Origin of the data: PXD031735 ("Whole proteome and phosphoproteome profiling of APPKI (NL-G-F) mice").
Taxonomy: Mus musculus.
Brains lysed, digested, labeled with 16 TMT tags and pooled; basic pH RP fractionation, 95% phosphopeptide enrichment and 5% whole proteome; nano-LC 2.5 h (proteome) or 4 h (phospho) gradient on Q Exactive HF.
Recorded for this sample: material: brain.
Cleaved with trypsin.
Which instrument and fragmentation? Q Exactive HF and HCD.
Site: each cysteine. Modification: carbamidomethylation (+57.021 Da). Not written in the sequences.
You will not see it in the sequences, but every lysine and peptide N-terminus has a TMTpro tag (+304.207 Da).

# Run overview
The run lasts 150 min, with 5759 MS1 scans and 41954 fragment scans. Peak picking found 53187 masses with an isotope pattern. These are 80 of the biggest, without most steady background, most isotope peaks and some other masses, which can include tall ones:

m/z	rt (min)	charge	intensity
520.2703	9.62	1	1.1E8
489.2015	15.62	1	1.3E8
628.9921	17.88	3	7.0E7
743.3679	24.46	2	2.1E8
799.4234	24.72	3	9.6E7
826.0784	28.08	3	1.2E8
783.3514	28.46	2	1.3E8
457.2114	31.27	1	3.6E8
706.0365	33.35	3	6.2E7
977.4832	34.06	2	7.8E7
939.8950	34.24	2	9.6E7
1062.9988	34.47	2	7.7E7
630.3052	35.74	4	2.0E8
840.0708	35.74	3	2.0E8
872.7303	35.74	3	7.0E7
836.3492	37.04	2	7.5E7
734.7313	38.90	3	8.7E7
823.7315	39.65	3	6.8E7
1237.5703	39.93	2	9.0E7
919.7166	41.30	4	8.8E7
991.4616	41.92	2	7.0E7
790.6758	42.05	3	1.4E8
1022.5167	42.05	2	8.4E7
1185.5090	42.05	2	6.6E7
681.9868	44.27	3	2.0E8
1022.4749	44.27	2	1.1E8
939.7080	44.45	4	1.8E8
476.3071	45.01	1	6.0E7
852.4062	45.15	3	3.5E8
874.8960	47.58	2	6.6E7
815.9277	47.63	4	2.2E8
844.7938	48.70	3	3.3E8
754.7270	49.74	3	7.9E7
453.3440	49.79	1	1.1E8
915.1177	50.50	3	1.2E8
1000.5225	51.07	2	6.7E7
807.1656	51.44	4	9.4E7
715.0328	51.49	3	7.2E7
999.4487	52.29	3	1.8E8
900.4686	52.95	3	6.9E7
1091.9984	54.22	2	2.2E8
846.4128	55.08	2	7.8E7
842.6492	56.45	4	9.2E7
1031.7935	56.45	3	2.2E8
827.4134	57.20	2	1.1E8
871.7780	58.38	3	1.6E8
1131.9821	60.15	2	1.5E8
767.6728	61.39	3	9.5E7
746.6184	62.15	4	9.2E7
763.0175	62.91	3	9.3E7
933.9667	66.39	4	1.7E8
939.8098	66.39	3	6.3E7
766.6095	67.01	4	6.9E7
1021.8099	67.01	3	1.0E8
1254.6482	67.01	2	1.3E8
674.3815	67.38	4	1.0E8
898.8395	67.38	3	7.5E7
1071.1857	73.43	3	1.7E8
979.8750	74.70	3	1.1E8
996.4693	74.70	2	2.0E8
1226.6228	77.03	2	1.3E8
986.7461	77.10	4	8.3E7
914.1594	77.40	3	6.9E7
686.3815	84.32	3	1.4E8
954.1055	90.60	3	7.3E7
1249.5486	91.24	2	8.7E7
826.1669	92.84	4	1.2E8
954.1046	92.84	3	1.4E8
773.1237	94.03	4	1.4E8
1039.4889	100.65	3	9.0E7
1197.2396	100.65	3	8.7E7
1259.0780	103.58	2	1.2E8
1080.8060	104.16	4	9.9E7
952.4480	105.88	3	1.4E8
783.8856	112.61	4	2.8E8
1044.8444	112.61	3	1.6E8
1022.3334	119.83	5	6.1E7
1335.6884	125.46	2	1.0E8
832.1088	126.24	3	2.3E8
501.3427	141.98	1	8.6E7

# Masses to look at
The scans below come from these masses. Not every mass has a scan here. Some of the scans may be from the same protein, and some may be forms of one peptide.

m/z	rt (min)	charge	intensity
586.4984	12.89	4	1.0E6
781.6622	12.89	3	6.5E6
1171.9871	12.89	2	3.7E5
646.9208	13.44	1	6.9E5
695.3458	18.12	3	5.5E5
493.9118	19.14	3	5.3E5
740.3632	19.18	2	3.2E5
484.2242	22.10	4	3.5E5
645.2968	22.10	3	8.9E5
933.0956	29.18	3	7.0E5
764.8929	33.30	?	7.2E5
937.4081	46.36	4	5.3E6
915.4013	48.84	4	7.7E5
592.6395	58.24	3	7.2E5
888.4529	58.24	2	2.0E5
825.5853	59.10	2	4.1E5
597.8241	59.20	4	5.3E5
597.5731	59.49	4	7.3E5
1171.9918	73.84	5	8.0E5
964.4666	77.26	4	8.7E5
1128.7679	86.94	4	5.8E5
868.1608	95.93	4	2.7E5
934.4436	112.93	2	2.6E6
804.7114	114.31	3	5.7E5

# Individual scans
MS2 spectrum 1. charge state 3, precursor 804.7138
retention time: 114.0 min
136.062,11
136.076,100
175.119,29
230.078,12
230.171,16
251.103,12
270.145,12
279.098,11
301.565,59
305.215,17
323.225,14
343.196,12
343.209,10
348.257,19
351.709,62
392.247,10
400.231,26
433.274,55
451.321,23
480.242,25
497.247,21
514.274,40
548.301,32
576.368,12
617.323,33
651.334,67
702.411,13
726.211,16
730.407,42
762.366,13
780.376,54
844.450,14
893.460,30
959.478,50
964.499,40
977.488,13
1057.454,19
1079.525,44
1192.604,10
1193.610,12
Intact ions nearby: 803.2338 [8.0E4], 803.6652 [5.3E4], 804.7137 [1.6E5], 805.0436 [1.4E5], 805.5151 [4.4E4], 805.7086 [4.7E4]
Putative peptide: QDS[Phospho]LNDYLDAIEHNGPAR
Assignment confidence: almost certain
From: E3 ubiquitin-protein ligase HECW2 (Hecw2, Q6I6G8)
Explained peaks:
136.076 → Y immonium
175.119 → y_1
230.078 → internal ND
251.103 → internal DY-CO
279.098 → internal DY
305.215 → tag ion
343.209 → y_3
400.231 → y_4
433.274 → b_1
497.247 → y_5-NH3
514.274 → y_5
548.301 → b_2
617.323 → b_3-H3PO4
651.334 → y_6
730.407 → b_4-H3PO4
762.366 → y_7-H2O
780.376 → y_7
844.450 → b_5-H3PO4
893.460 → y_8
959.478 → b_6-H3PO4
964.499 → y_9
1057.454 → b_6
1079.525 → y_10
1192.604 → y_11
1193.610 → y_11 M+1

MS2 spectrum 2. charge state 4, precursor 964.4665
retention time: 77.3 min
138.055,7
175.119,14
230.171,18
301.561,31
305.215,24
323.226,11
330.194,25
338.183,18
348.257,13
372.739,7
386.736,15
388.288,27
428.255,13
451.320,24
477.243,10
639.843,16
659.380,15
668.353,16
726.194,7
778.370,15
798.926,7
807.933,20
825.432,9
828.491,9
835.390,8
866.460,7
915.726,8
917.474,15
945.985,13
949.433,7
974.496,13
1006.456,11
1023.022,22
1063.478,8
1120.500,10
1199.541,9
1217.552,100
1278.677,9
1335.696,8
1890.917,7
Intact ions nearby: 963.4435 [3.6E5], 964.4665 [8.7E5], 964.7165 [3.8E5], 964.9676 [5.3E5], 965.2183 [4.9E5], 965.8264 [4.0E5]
Putative peptide: RES[Phospho]LTSFGNGPLS[Phospho]PGGPSKPGGGGGGPGSSSTSR
Assignment confidence: almost certain
From: Inositol 1,4,5-trisphosphate-gated calcium channel ITPR1 (Itpr1, P11881)
Explained peaks:
175.119 → y_1
305.215 → tag ion
330.194 → b_3-H3PO4²⁺
386.736 → b_4-H3PO4²⁺
477.243 → b_5-H2O²⁺
639.843 → b_9-H3PO4²⁺
659.380 → b_3-H3PO4
668.353 → b_10-H3PO4²⁺
778.370 → y_8
825.432 → y_16²⁺
828.491 → internal PGGPSK
835.390 → y_9
917.474 → y_18²⁺
945.985 → y_19²⁺
949.433 → y_11
974.496 → y_20²⁺
1006.456 → y_12
1023.022 → y_21²⁺
1063.478 → y_13
1120.500 → y_14
1199.541 → y_15-H2O
1217.552 → y_15
1278.677 → b_9-H3PO4
1335.696 → b_10-H3PO4

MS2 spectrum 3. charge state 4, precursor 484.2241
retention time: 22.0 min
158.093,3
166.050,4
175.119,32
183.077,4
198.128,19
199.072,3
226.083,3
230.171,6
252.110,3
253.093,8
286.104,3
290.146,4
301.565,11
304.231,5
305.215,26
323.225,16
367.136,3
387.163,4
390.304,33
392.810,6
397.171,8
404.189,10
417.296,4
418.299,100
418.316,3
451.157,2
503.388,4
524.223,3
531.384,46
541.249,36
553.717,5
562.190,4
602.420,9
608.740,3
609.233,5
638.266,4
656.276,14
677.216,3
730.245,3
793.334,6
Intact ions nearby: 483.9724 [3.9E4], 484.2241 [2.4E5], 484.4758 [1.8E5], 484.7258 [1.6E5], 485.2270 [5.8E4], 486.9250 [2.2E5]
Putative peptide: LLAQDS[Phospho]EHDHNDR
Assignment confidence: almost certain
From: Voltage-dependent L-type calcium channel subunit beta-3 (Cacnb3, P54285)
Explained peaks:
158.093 → y_1-NH3
175.119 → y_1
252.110 → internal HN
253.093 → internal HD
290.146 → y_2
305.215 → tag ion
367.136 → internal DHN
387.163 → y_3-NH3
390.304 → a_1
397.171 → y_6²⁺
404.189 → y_3
418.299 → b_1
503.388 → a_2
524.223 → y_4-NH3
531.384 → b_2
541.249 → y_4
553.717 → y_9-H3PO4²⁺
602.420 → b_3
638.266 → y_5-H2O
656.276 → y_5
793.334 → y_6

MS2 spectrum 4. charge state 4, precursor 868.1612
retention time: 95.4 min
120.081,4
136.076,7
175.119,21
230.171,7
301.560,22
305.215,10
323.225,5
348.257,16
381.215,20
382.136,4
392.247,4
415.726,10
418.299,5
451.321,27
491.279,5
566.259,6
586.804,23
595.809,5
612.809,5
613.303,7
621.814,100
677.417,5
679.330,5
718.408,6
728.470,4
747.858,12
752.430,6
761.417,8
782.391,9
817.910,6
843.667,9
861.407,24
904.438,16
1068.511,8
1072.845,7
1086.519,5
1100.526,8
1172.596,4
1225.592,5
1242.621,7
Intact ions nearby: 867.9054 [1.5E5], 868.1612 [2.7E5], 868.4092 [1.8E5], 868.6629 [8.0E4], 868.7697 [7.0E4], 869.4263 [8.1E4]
Putative peptide: GRQDSLNDY[Phospho]LDAIEHN[Deamidated]GPARPGAASSSER selected as M+1
Assignment confidence: highly likely
From: E3 ubiquitin-protein ligase HECW2 (Hecw2, Q6I6G8)
Explained peaks:
136.076 → Y immonium
175.119 → y_1
305.215 → tag ion
381.215 → b_4²⁺
382.136 → internal EHN[Deamidated]
415.726 → b_5-H2O²⁺
586.804 → b_8-H2O²⁺
595.809 → b_8²⁺
612.809 → y_13-H2O²⁺
613.303 → y_13-NH3²⁺
621.814 → y_13²⁺
679.330 → y_14²⁺
747.858 → y_15²⁺
761.417 → b_4
861.407 → y_9
904.438 → y_18²⁺
1172.596 → b_8-H2O
1225.592 → y_13-NH3
1242.621 → y_13

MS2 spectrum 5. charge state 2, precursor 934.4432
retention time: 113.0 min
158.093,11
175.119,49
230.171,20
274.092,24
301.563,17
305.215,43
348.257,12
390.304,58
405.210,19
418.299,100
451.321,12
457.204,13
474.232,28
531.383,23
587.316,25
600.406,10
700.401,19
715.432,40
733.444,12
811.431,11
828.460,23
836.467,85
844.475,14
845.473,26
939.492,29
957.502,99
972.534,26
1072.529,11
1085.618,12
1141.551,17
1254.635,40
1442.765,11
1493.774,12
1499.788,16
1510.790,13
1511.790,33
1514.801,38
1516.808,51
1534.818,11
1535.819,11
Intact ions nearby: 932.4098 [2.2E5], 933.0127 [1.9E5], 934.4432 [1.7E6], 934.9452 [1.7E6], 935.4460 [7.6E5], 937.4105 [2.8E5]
Putative peptide: ILS[Phospho]DEQLLS[Phospho]TER
Assignment confidence: almost certain
From: Protein shisa-6 (Shisa6, Q3UH99)
Explained peaks:
158.093 → y_1-NH3
175.119 → y_1
305.215 → tag ion
390.304 → a_1
405.210 → y_3
418.299 → b_1
474.232 → y_4-H3PO4
531.383 → b_2
587.316 → y_5-H3PO4
600.406 → b_3-H3PO4
700.401 → y_6-H3PO4
715.432 → b_4-H3PO4
828.460 → y_7-H3PO4
844.475 → b_5-H3PO4
957.502 → y_8-H3PO4
972.534 → b_6-H3PO4
1072.529 → y_9-H3PO4
1085.618 → b_7-H3PO4

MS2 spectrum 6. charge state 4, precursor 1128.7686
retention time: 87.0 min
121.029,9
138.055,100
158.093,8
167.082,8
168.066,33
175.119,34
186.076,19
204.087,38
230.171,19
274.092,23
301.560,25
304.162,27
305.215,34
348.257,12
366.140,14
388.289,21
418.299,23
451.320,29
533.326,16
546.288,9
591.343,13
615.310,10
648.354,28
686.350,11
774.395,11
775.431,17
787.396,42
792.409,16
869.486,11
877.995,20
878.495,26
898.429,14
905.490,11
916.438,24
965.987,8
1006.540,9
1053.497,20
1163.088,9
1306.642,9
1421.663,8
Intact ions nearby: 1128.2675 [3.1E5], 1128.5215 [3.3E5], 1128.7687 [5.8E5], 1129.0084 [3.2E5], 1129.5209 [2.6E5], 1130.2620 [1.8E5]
Putative peptide: IDDGSLTSQTKPEDDNPVENEDAS[Phospho]IHETAS[Phospho]LEER selected as M+2
Assignment confidence: more likely than not
Alternatives: IDDGSLTS[Phospho]QTKPEDDNPVENEDASIHETAS[Phospho]LEER selected as M+2 [less likely]
The site of the modification is ambiguous.
From: E3 ubiquitin-protein ligase HECW2 (Hecw2, Q6I6G8)
Explained peaks (first sequence):
158.093 → y_1-NH3
175.119 → y_1
304.162 → y_2
305.215 → tag ion
418.299 → b_1
533.326 → b_2
546.288 → y_4
615.310 → y_5-H3PO4
648.354 → b_3
686.350 → y_6-H3PO4
774.395 → b_5-H2O
787.396 → y_7-H3PO4
792.409 → b_5
869.486 → b_11-NH3²⁺
877.995 → b_11²⁺
878.495 → b_11²⁺ M+1
905.490 → b_6
916.438 → y_8-H3PO4
1006.540 → b_7
1053.497 → y_9-H3PO4
1163.088 → b_16²⁺

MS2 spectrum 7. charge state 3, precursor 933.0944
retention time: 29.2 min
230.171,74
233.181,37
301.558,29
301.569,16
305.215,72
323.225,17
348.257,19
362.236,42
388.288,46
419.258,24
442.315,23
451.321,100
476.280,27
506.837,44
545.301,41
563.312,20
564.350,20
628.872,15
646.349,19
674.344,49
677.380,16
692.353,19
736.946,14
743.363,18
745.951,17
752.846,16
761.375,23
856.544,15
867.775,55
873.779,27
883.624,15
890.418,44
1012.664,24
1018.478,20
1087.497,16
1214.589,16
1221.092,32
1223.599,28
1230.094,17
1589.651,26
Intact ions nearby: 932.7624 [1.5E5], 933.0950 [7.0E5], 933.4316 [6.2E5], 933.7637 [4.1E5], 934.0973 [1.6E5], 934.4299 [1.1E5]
Putative peptide: GGGSES[Phospho]EQS[Phospho]EEEDEKK
Assignment confidence: almost certain
From: AP-3 complex subunit beta-2 (Ap3b2, Q9JME5)
Explained peaks:
305.215 → tag ion
362.236 → b_1
419.258 → b_2
442.315 → y_2²⁺
451.321 → y_1
476.280 → b_3
506.837 → y_3²⁺
545.301 → b_4-H2O
563.312 → b_4
564.350 → y_4²⁺
628.872 → y_5²⁺
674.344 → b_5-H2O
677.380 → internal DEK
692.353 → b_5
761.375 → b_6-H3PO4
883.624 → y_2
890.418 → b_7-H3PO4
1012.664 → y_3
1018.478 → b_8-H3PO4

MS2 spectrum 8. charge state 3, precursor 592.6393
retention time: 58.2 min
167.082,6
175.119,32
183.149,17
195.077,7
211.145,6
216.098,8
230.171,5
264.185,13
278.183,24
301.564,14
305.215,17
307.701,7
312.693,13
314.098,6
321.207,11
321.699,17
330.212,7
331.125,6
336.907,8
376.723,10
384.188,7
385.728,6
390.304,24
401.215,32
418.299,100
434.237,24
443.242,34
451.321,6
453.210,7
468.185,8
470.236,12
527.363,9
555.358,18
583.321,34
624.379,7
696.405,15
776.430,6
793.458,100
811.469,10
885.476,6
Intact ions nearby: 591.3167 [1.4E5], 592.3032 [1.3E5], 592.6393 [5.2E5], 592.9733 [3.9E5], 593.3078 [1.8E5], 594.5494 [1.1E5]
Putative peptide: LHSQDPLLS[Phospho]PER
Assignment confidence: almost certain
From: Protein shisa-6 (Shisa6, Q3UH99)
Explained peaks:
175.119 → y_1
183.149 → internal PL-CO
211.145 → internal PL
216.098 → internal SQ
278.183 → b_2²⁺
305.215 → tag ion
312.693 → b_3-H2O²⁺
321.699 → b_3²⁺
331.125 → internal SQD
376.723 → b_4-H2O²⁺
384.188 → y_3-NH3
385.728 → b_4²⁺
390.304 → a_1
401.215 → y_3
418.299 → b_1
434.237 → b_5-H2O²⁺
443.242 → b_5²⁺
468.185 → internal HSQD
470.236 → y_4-H3PO4
527.363 → a_2
555.358 → b_2
583.321 → y_5-H3PO4
624.379 → b_3-H2O
696.405 → y_6-H3PO4
793.458 → y_7-H3PO4
885.476 → b_5

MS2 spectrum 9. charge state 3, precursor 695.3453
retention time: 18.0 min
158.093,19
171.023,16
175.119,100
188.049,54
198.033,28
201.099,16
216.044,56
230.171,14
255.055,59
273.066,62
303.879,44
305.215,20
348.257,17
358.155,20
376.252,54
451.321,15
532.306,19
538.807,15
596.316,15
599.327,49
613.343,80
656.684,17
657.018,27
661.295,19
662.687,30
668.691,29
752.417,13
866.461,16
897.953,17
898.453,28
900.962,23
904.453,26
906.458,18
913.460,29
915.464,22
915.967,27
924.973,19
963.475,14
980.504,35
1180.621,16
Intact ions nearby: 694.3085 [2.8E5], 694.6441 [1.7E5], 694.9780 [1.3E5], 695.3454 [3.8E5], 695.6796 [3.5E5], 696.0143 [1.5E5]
Putative peptide: ASS[Phospho]QESINNRPNNLR
Assignment confidence: more likely than not
Alternatives: AS[Phospho]SQESINNRPNNLR [less likely]
The site of the modification is ambiguous.
From: Potassium channel subfamily K member 10 (Kcnk10, Q8BUW1)
Explained peaks (first sequence):
158.093 → y_1-NH3
175.119 → y_1
305.215 → tag ion
348.257 → a_1
376.252 → b_1
532.306 → b_3-H3PO4
596.316 → y_5-NH3
599.327 → y_10²⁺
613.343 → y_5
662.687 → parent-H3PO4³⁺
752.417 → y_6-NH3
866.461 → y_7-NH3
906.458 → b_14-H3PO4²⁺
980.504 → y_8-NH3
1180.621 → y_10-NH3

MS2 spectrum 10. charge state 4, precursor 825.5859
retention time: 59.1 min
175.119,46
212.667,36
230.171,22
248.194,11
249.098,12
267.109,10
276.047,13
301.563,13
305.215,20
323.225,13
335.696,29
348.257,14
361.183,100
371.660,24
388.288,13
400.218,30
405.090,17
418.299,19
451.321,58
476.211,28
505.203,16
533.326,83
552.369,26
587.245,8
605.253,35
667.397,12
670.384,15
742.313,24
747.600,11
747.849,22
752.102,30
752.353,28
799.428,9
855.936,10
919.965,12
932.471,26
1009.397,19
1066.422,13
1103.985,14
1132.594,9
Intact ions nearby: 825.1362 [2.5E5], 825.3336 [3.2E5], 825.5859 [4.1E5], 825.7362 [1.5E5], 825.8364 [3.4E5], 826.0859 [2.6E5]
Putative peptide: LDHELS[Phospho]LDRESEAGTGS[Phospho]S[Phospho]EHEDGER
Assignment confidence: less likely
Alternatives: LDHELSLDRES[Phospho]EAGTGS[Phospho]S[Phospho]EHEDGER [less likely]; LDHELS[Phospho]LDRESEAGT[Phospho]GSS[Phospho]EHEDGER [less likely]; LDHELS[Phospho]LDRESEAGT[Phospho]GS[Phospho]SEHEDGER [less likely]
The site of the modification is ambiguous.
From: DmX-like protein 2 (Dmxl2, Q8BPN8), if the peptide is right
Explained peaks (first sequence):
175.119 → y_1
249.098 → internal HE-H2O
267.109 → internal HE
305.215 → tag ion
335.696 → b_3²⁺
361.183 → y_3
371.660 → y_6²⁺
400.218 → b_4²⁺
418.299 → b_1
476.211 → y_4
533.326 → b_2
587.245 → y_5-H2O
605.253 → y_5
670.384 → b_3
742.313 → y_6
799.428 → b_4
855.936 → b_12-H3PO4²⁺
919.965 → b_14-H3PO4²⁺

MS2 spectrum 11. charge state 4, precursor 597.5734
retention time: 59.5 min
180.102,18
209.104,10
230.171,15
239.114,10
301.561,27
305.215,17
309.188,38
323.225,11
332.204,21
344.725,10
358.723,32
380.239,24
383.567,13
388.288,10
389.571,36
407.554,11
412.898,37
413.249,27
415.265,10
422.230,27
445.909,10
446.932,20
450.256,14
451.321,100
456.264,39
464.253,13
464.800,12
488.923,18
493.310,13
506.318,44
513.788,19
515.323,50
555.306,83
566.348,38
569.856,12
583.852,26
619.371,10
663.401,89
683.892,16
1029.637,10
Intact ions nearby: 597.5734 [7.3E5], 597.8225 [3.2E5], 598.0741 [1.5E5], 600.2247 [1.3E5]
Putative peptide: RSS[Phospho]VLVTHAELM[Oxidation]PDK
Assignment confidence: more likely than not
Alternatives: RS[Phospho]SVLVTHAELM[Oxidation]PDK [less likely]
The site of the modification is ambiguous.
From: DmX-like protein 2 (Dmxl2, Q8BPN8)
Explained peaks (first sequence):
209.104 → internal HA
239.114 → internal TH
305.215 → tag ion
309.188 → b_3-H3PO4²⁺
332.204 → y_3²⁺
358.723 → b_4-H3PO4²⁺
415.265 → b_5-H3PO4²⁺
422.230 → b_8³⁺
445.909 → b_9³⁺
451.321 → y_1
464.253 → b_5²⁺
464.800 → b_6-H3PO4²⁺
488.923 → b_10³⁺
513.788 → b_6²⁺
515.323 → b_7-H3PO4²⁺
555.306 → b_7-H2O²⁺
566.348 → y_2
583.852 → b_8-H3PO4²⁺
619.371 → b_9-H3PO4²⁺
663.401 → y_3
683.892 → b_10-H3PO4²⁺
1029.637 → b_7-H3PO4

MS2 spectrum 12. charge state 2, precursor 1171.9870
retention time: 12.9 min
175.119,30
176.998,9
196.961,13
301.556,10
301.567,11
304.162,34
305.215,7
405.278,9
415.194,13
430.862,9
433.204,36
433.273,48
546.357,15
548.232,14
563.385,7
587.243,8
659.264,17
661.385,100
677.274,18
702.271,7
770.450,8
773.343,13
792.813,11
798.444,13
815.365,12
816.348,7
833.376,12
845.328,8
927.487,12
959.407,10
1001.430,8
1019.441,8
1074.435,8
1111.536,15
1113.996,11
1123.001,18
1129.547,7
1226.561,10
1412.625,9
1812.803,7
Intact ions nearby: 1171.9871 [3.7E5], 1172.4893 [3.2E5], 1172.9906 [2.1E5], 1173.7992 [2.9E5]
Putative peptide: QLDHES[Phospho]DDADREDEER
Assignment confidence: almost certain
From: DmX-like protein 2 (Dmxl2, Q8BPN8)
Explained peaks:
175.119 → y_1
304.162 → y_2
305.215 → tag ion
405.278 → a_1
415.194 → y_3-H2O
433.204 → y_3
433.273 → b_1
546.357 → b_2
548.232 → y_4
659.264 → y_5-H2O
661.385 → b_3
677.274 → y_5
770.450 → a_4
792.813 → y_13-H3PO4²⁺
798.444 → b_4
815.365 → y_6-H2O
816.348 → y_6-NH3
833.376 → y_6
927.487 → b_5
1001.430 → y_8-H2O
1019.441 → y_8
1111.536 → b_7-H3PO4
1123.001 → parent-H3PO4²⁺
1226.561 → b_8-H3PO4
1412.625 → b_10-H3PO4
1812.803 → b_13-H3PO4

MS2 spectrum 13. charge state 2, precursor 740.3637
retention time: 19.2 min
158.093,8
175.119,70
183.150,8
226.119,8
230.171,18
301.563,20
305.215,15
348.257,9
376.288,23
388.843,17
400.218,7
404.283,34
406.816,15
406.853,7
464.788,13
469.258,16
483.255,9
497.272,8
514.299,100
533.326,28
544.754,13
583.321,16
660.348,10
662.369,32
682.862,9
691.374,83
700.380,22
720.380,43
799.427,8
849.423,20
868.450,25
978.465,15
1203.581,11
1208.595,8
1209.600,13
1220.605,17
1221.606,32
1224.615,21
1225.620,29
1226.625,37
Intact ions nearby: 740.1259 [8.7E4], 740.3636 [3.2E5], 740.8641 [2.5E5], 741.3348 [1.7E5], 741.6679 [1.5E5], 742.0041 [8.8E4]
Putative peptide: VEEHS[Phospho]PLER
Assignment confidence: almost certain
From: Voltage-dependent L-type calcium channel subunit beta-3 (Cacnb3, P54285)
Explained peaks:
158.093 → y_1-NH3
175.119 → y_1
305.215 → tag ion
376.288 → a_1
400.218 → b_4²⁺
404.283 → b_1
483.255 → b_6-H3PO4²⁺
497.272 → y_4-NH3
514.299 → y_4
533.326 → b_2
583.321 → y_5-H3PO4
662.369 → b_3
691.374 → parent-H3PO4²⁺
720.380 → y_6-H3PO4
799.427 → b_4
849.423 → y_7-H3PO4
868.450 → b_5-H3PO4
978.465 → y_8-H3PO4

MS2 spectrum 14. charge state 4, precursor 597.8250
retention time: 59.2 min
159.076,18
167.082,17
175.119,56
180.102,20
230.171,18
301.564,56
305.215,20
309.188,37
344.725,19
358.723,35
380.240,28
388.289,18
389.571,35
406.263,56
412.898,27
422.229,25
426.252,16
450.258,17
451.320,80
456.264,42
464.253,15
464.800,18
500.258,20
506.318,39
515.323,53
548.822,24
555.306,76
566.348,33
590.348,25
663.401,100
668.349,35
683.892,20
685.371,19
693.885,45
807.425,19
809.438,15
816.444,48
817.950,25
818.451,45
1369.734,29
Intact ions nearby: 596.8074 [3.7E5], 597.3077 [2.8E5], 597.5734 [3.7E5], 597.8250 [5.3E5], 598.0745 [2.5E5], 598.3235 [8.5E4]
Putative peptide: RSS[Phospho]VLVTHAELM[Oxidation]PDK selected as M+1
Assignment confidence: more likely than not
Alternatives: RS[Phospho]SVLVTHAELM[Oxidation]PDK selected as M+1 [less likely]
The site of the modification is ambiguous.
From: DmX-like protein 2 (Dmxl2, Q8BPN8)
Explained peaks (first sequence):
305.215 → tag ion
309.188 → b_3-H3PO4²⁺
358.723 → b_4-H3PO4²⁺
422.229 → b_8³⁺
451.320 → y_1
464.253 → b_5²⁺
464.800 → b_6-H3PO4²⁺
515.323 → b_7-H3PO4²⁺
555.306 → b_7-H2O²⁺
566.348 → y_2
663.401 → y_3
683.892 → b_10-H3PO4²⁺

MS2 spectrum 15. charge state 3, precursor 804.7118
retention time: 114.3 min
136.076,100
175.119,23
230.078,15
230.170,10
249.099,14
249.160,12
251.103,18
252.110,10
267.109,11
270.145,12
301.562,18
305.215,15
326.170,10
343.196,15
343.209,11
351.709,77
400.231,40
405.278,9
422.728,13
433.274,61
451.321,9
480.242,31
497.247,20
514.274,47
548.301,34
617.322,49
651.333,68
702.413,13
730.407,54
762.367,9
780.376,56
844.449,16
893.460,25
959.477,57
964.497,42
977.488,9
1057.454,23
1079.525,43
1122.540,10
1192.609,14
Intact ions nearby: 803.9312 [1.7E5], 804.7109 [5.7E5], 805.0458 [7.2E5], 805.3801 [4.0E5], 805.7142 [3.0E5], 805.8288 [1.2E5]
The same precursor as scan 1 and at about the same time. The peaks in common include scan 1's y_4, y_5, y_6, y_7, y_8, y_9, y_10 and y_11.
Putative peptide: QDS[Phospho]LNDYLDAIEHNGPAR
Assignment confidence: almost certain
From: E3 ubiquitin-protein ligase HECW2 (Hecw2, Q6I6G8)
Explained peaks:
136.076 → Y immonium
175.119 → y_1
230.078 → internal ND
249.099 → internal EH-H2O
252.110 → internal HN
267.109 → internal EH
305.215 → tag ion
326.170 → y_6²⁺
343.209 → y_3
400.231 → y_4
405.278 → a_1
433.274 → b_1
497.247 → y_5-NH3
514.274 → y_5
548.301 → b_2
617.322 → b_3-H3PO4
651.333 → y_6
730.407 → b_4-H3PO4
762.367 → y_7-H2O
780.376 → y_7
844.449 → b_5-H3PO4
893.460 → y_8
959.477 → b_6-H3PO4
964.497 → y_9
1057.454 → b_6
1079.525 → y_10
1122.540 → b_7-H3PO4
1192.609 → y_11

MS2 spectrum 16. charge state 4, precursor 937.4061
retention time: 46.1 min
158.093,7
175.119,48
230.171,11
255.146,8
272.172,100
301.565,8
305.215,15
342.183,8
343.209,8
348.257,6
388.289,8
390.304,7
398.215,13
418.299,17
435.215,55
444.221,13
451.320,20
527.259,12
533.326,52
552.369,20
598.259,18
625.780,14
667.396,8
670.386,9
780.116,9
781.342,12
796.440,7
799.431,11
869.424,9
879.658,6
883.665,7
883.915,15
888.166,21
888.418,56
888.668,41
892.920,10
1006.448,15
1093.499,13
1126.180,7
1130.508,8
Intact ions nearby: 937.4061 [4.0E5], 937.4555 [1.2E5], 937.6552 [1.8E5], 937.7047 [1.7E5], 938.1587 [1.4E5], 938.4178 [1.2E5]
Putative peptide: LDHELS[Phospho]LDRESEAGTGSSEHEDGEREGS[Phospho]PR selected as M+1
Assignment confidence: about even
Alternatives: LDHELSLDRES[Phospho]EAGTGSSEHEDGEREGS[Phospho]PR selected as M+1 [less likely]; LDHELSLDRESEAGTGS[Phospho]SEHEDGEREGS[Phospho]PR selected as M+1 [less likely]; LDHELSLDRESEAGTGSS[Phospho]EHEDGEREGS[Phospho]PR selected as M+1 [less likely]
The site of the modification is ambiguous.
From: DmX-like protein 2 (Dmxl2, Q8BPN8), if the peptide is right
Explained peaks (first sequence):
158.093 → y_1-NH3
175.119 → y_1
255.146 → y_2-NH3
272.172 → y_2
305.215 → tag ion
342.183 → y_6-H3PO4²⁺
390.304 → a_1
398.215 → y_4-H3PO4
418.299 → b_1
435.215 → y_8-H3PO4²⁺
527.259 → y_5-H3PO4
533.326 → b_2
625.780 → y_11-H3PO4²⁺
670.386 → b_3
781.342 → y_6
799.431 → b_4
869.424 → y_8-H3PO4

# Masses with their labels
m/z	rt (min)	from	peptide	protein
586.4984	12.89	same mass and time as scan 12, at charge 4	QLDHES[Phospho]DDADREDEER	Dmxl2
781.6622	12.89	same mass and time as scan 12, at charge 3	QLDHES[Phospho]DDADREDEER	Dmxl2
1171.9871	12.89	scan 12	QLDHES[Phospho]DDADREDEER	Dmxl2
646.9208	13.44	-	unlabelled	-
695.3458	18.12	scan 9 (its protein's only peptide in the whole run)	ASS[Phospho]QESINNRPNNLR (site uncertain)	Kcnk10 (rests on one peptide)
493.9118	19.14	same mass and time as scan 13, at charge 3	VEEHS[Phospho]PLER	Cacnb3
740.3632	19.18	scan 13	VEEHS[Phospho]PLER	Cacnb3
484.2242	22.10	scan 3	LLAQDS[Phospho]EHDHNDR	Cacnb3
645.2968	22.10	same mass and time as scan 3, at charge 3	LLAQDS[Phospho]EHDHNDR	Cacnb3
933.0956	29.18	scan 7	GGGSES[Phospho]EQS[Phospho]EEEDEKK	Ap3b2
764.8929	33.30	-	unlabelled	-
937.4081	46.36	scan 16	LDHELS[Phospho]LDRESEAGTGSSEHEDGEREGS[Phospho]PR selected as M+1 (only a guess)	Dmxl2, if the peptide is right
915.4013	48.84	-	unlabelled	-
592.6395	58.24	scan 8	LHSQDPLLS[Phospho]PER	Shisa6
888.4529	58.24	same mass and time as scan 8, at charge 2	LHSQDPLLS[Phospho]PER	Shisa6
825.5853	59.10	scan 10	LDHELS[Phospho]LDRESEAGTGS[Phospho]S[Phospho]EHEDGER (only a guess)	Dmxl2, if the peptide is right
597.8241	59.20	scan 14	RSS[Phospho]VLVTHAELM[Oxidation]PDK selected as M+1 (site uncertain)	Dmxl2
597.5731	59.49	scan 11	RSS[Phospho]VLVTHAELM[Oxidation]PDK (site uncertain)	Dmxl2
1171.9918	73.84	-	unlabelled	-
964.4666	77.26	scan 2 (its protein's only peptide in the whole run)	RES[Phospho]LTSFGNGPLS[Phospho]PGGPSKPGGGGGGPGSSSTSR	Itpr1 (rests on one peptide)
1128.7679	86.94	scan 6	IDDGSLTSQTKPEDDNPVENEDAS[Phospho]IHETAS[Phospho]LEER selected as M+2 (site uncertain)	Hecw2
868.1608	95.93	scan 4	GRQDSLNDY[Phospho]LDAIEHN[Deamidated]GPARPGAASSSER selected as M+1	Hecw2
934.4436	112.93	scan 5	ILS[Phospho]DEQLLS[Phospho]TER	Shisa6
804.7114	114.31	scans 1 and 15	QDS[Phospho]LNDYLDAIEHNGPAR	Hecw2

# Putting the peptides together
- Scans 1, 4, 6 and 15: 3 peptides of E3 ubiquitin-protein ligase HECW2 (Hecw2, Q6I6G8). These scans cover residues 410-438 and 496-529 of its 1578 residues.
- Scans 3 and 13: 2 peptides of Voltage-dependent L-type calcium channel subunit beta-3 (Cacnb3, P54285). These scans cover residues 389-397 and 459-471 of its 484 residues.
- Scans 5 and 8: 2 peptides of Protein shisa-6 (Shisa6, Q3UH99). These scans cover residues 414-437 of its 525 residues.
- Scans 11, 12 and 14: 2 peptides of DmX-like protein 2 (Dmxl2, Q8BPN8). These scans cover residues 324-338 and 418-433 of its 3032 residues. Scans 10 and 16 may belong here too.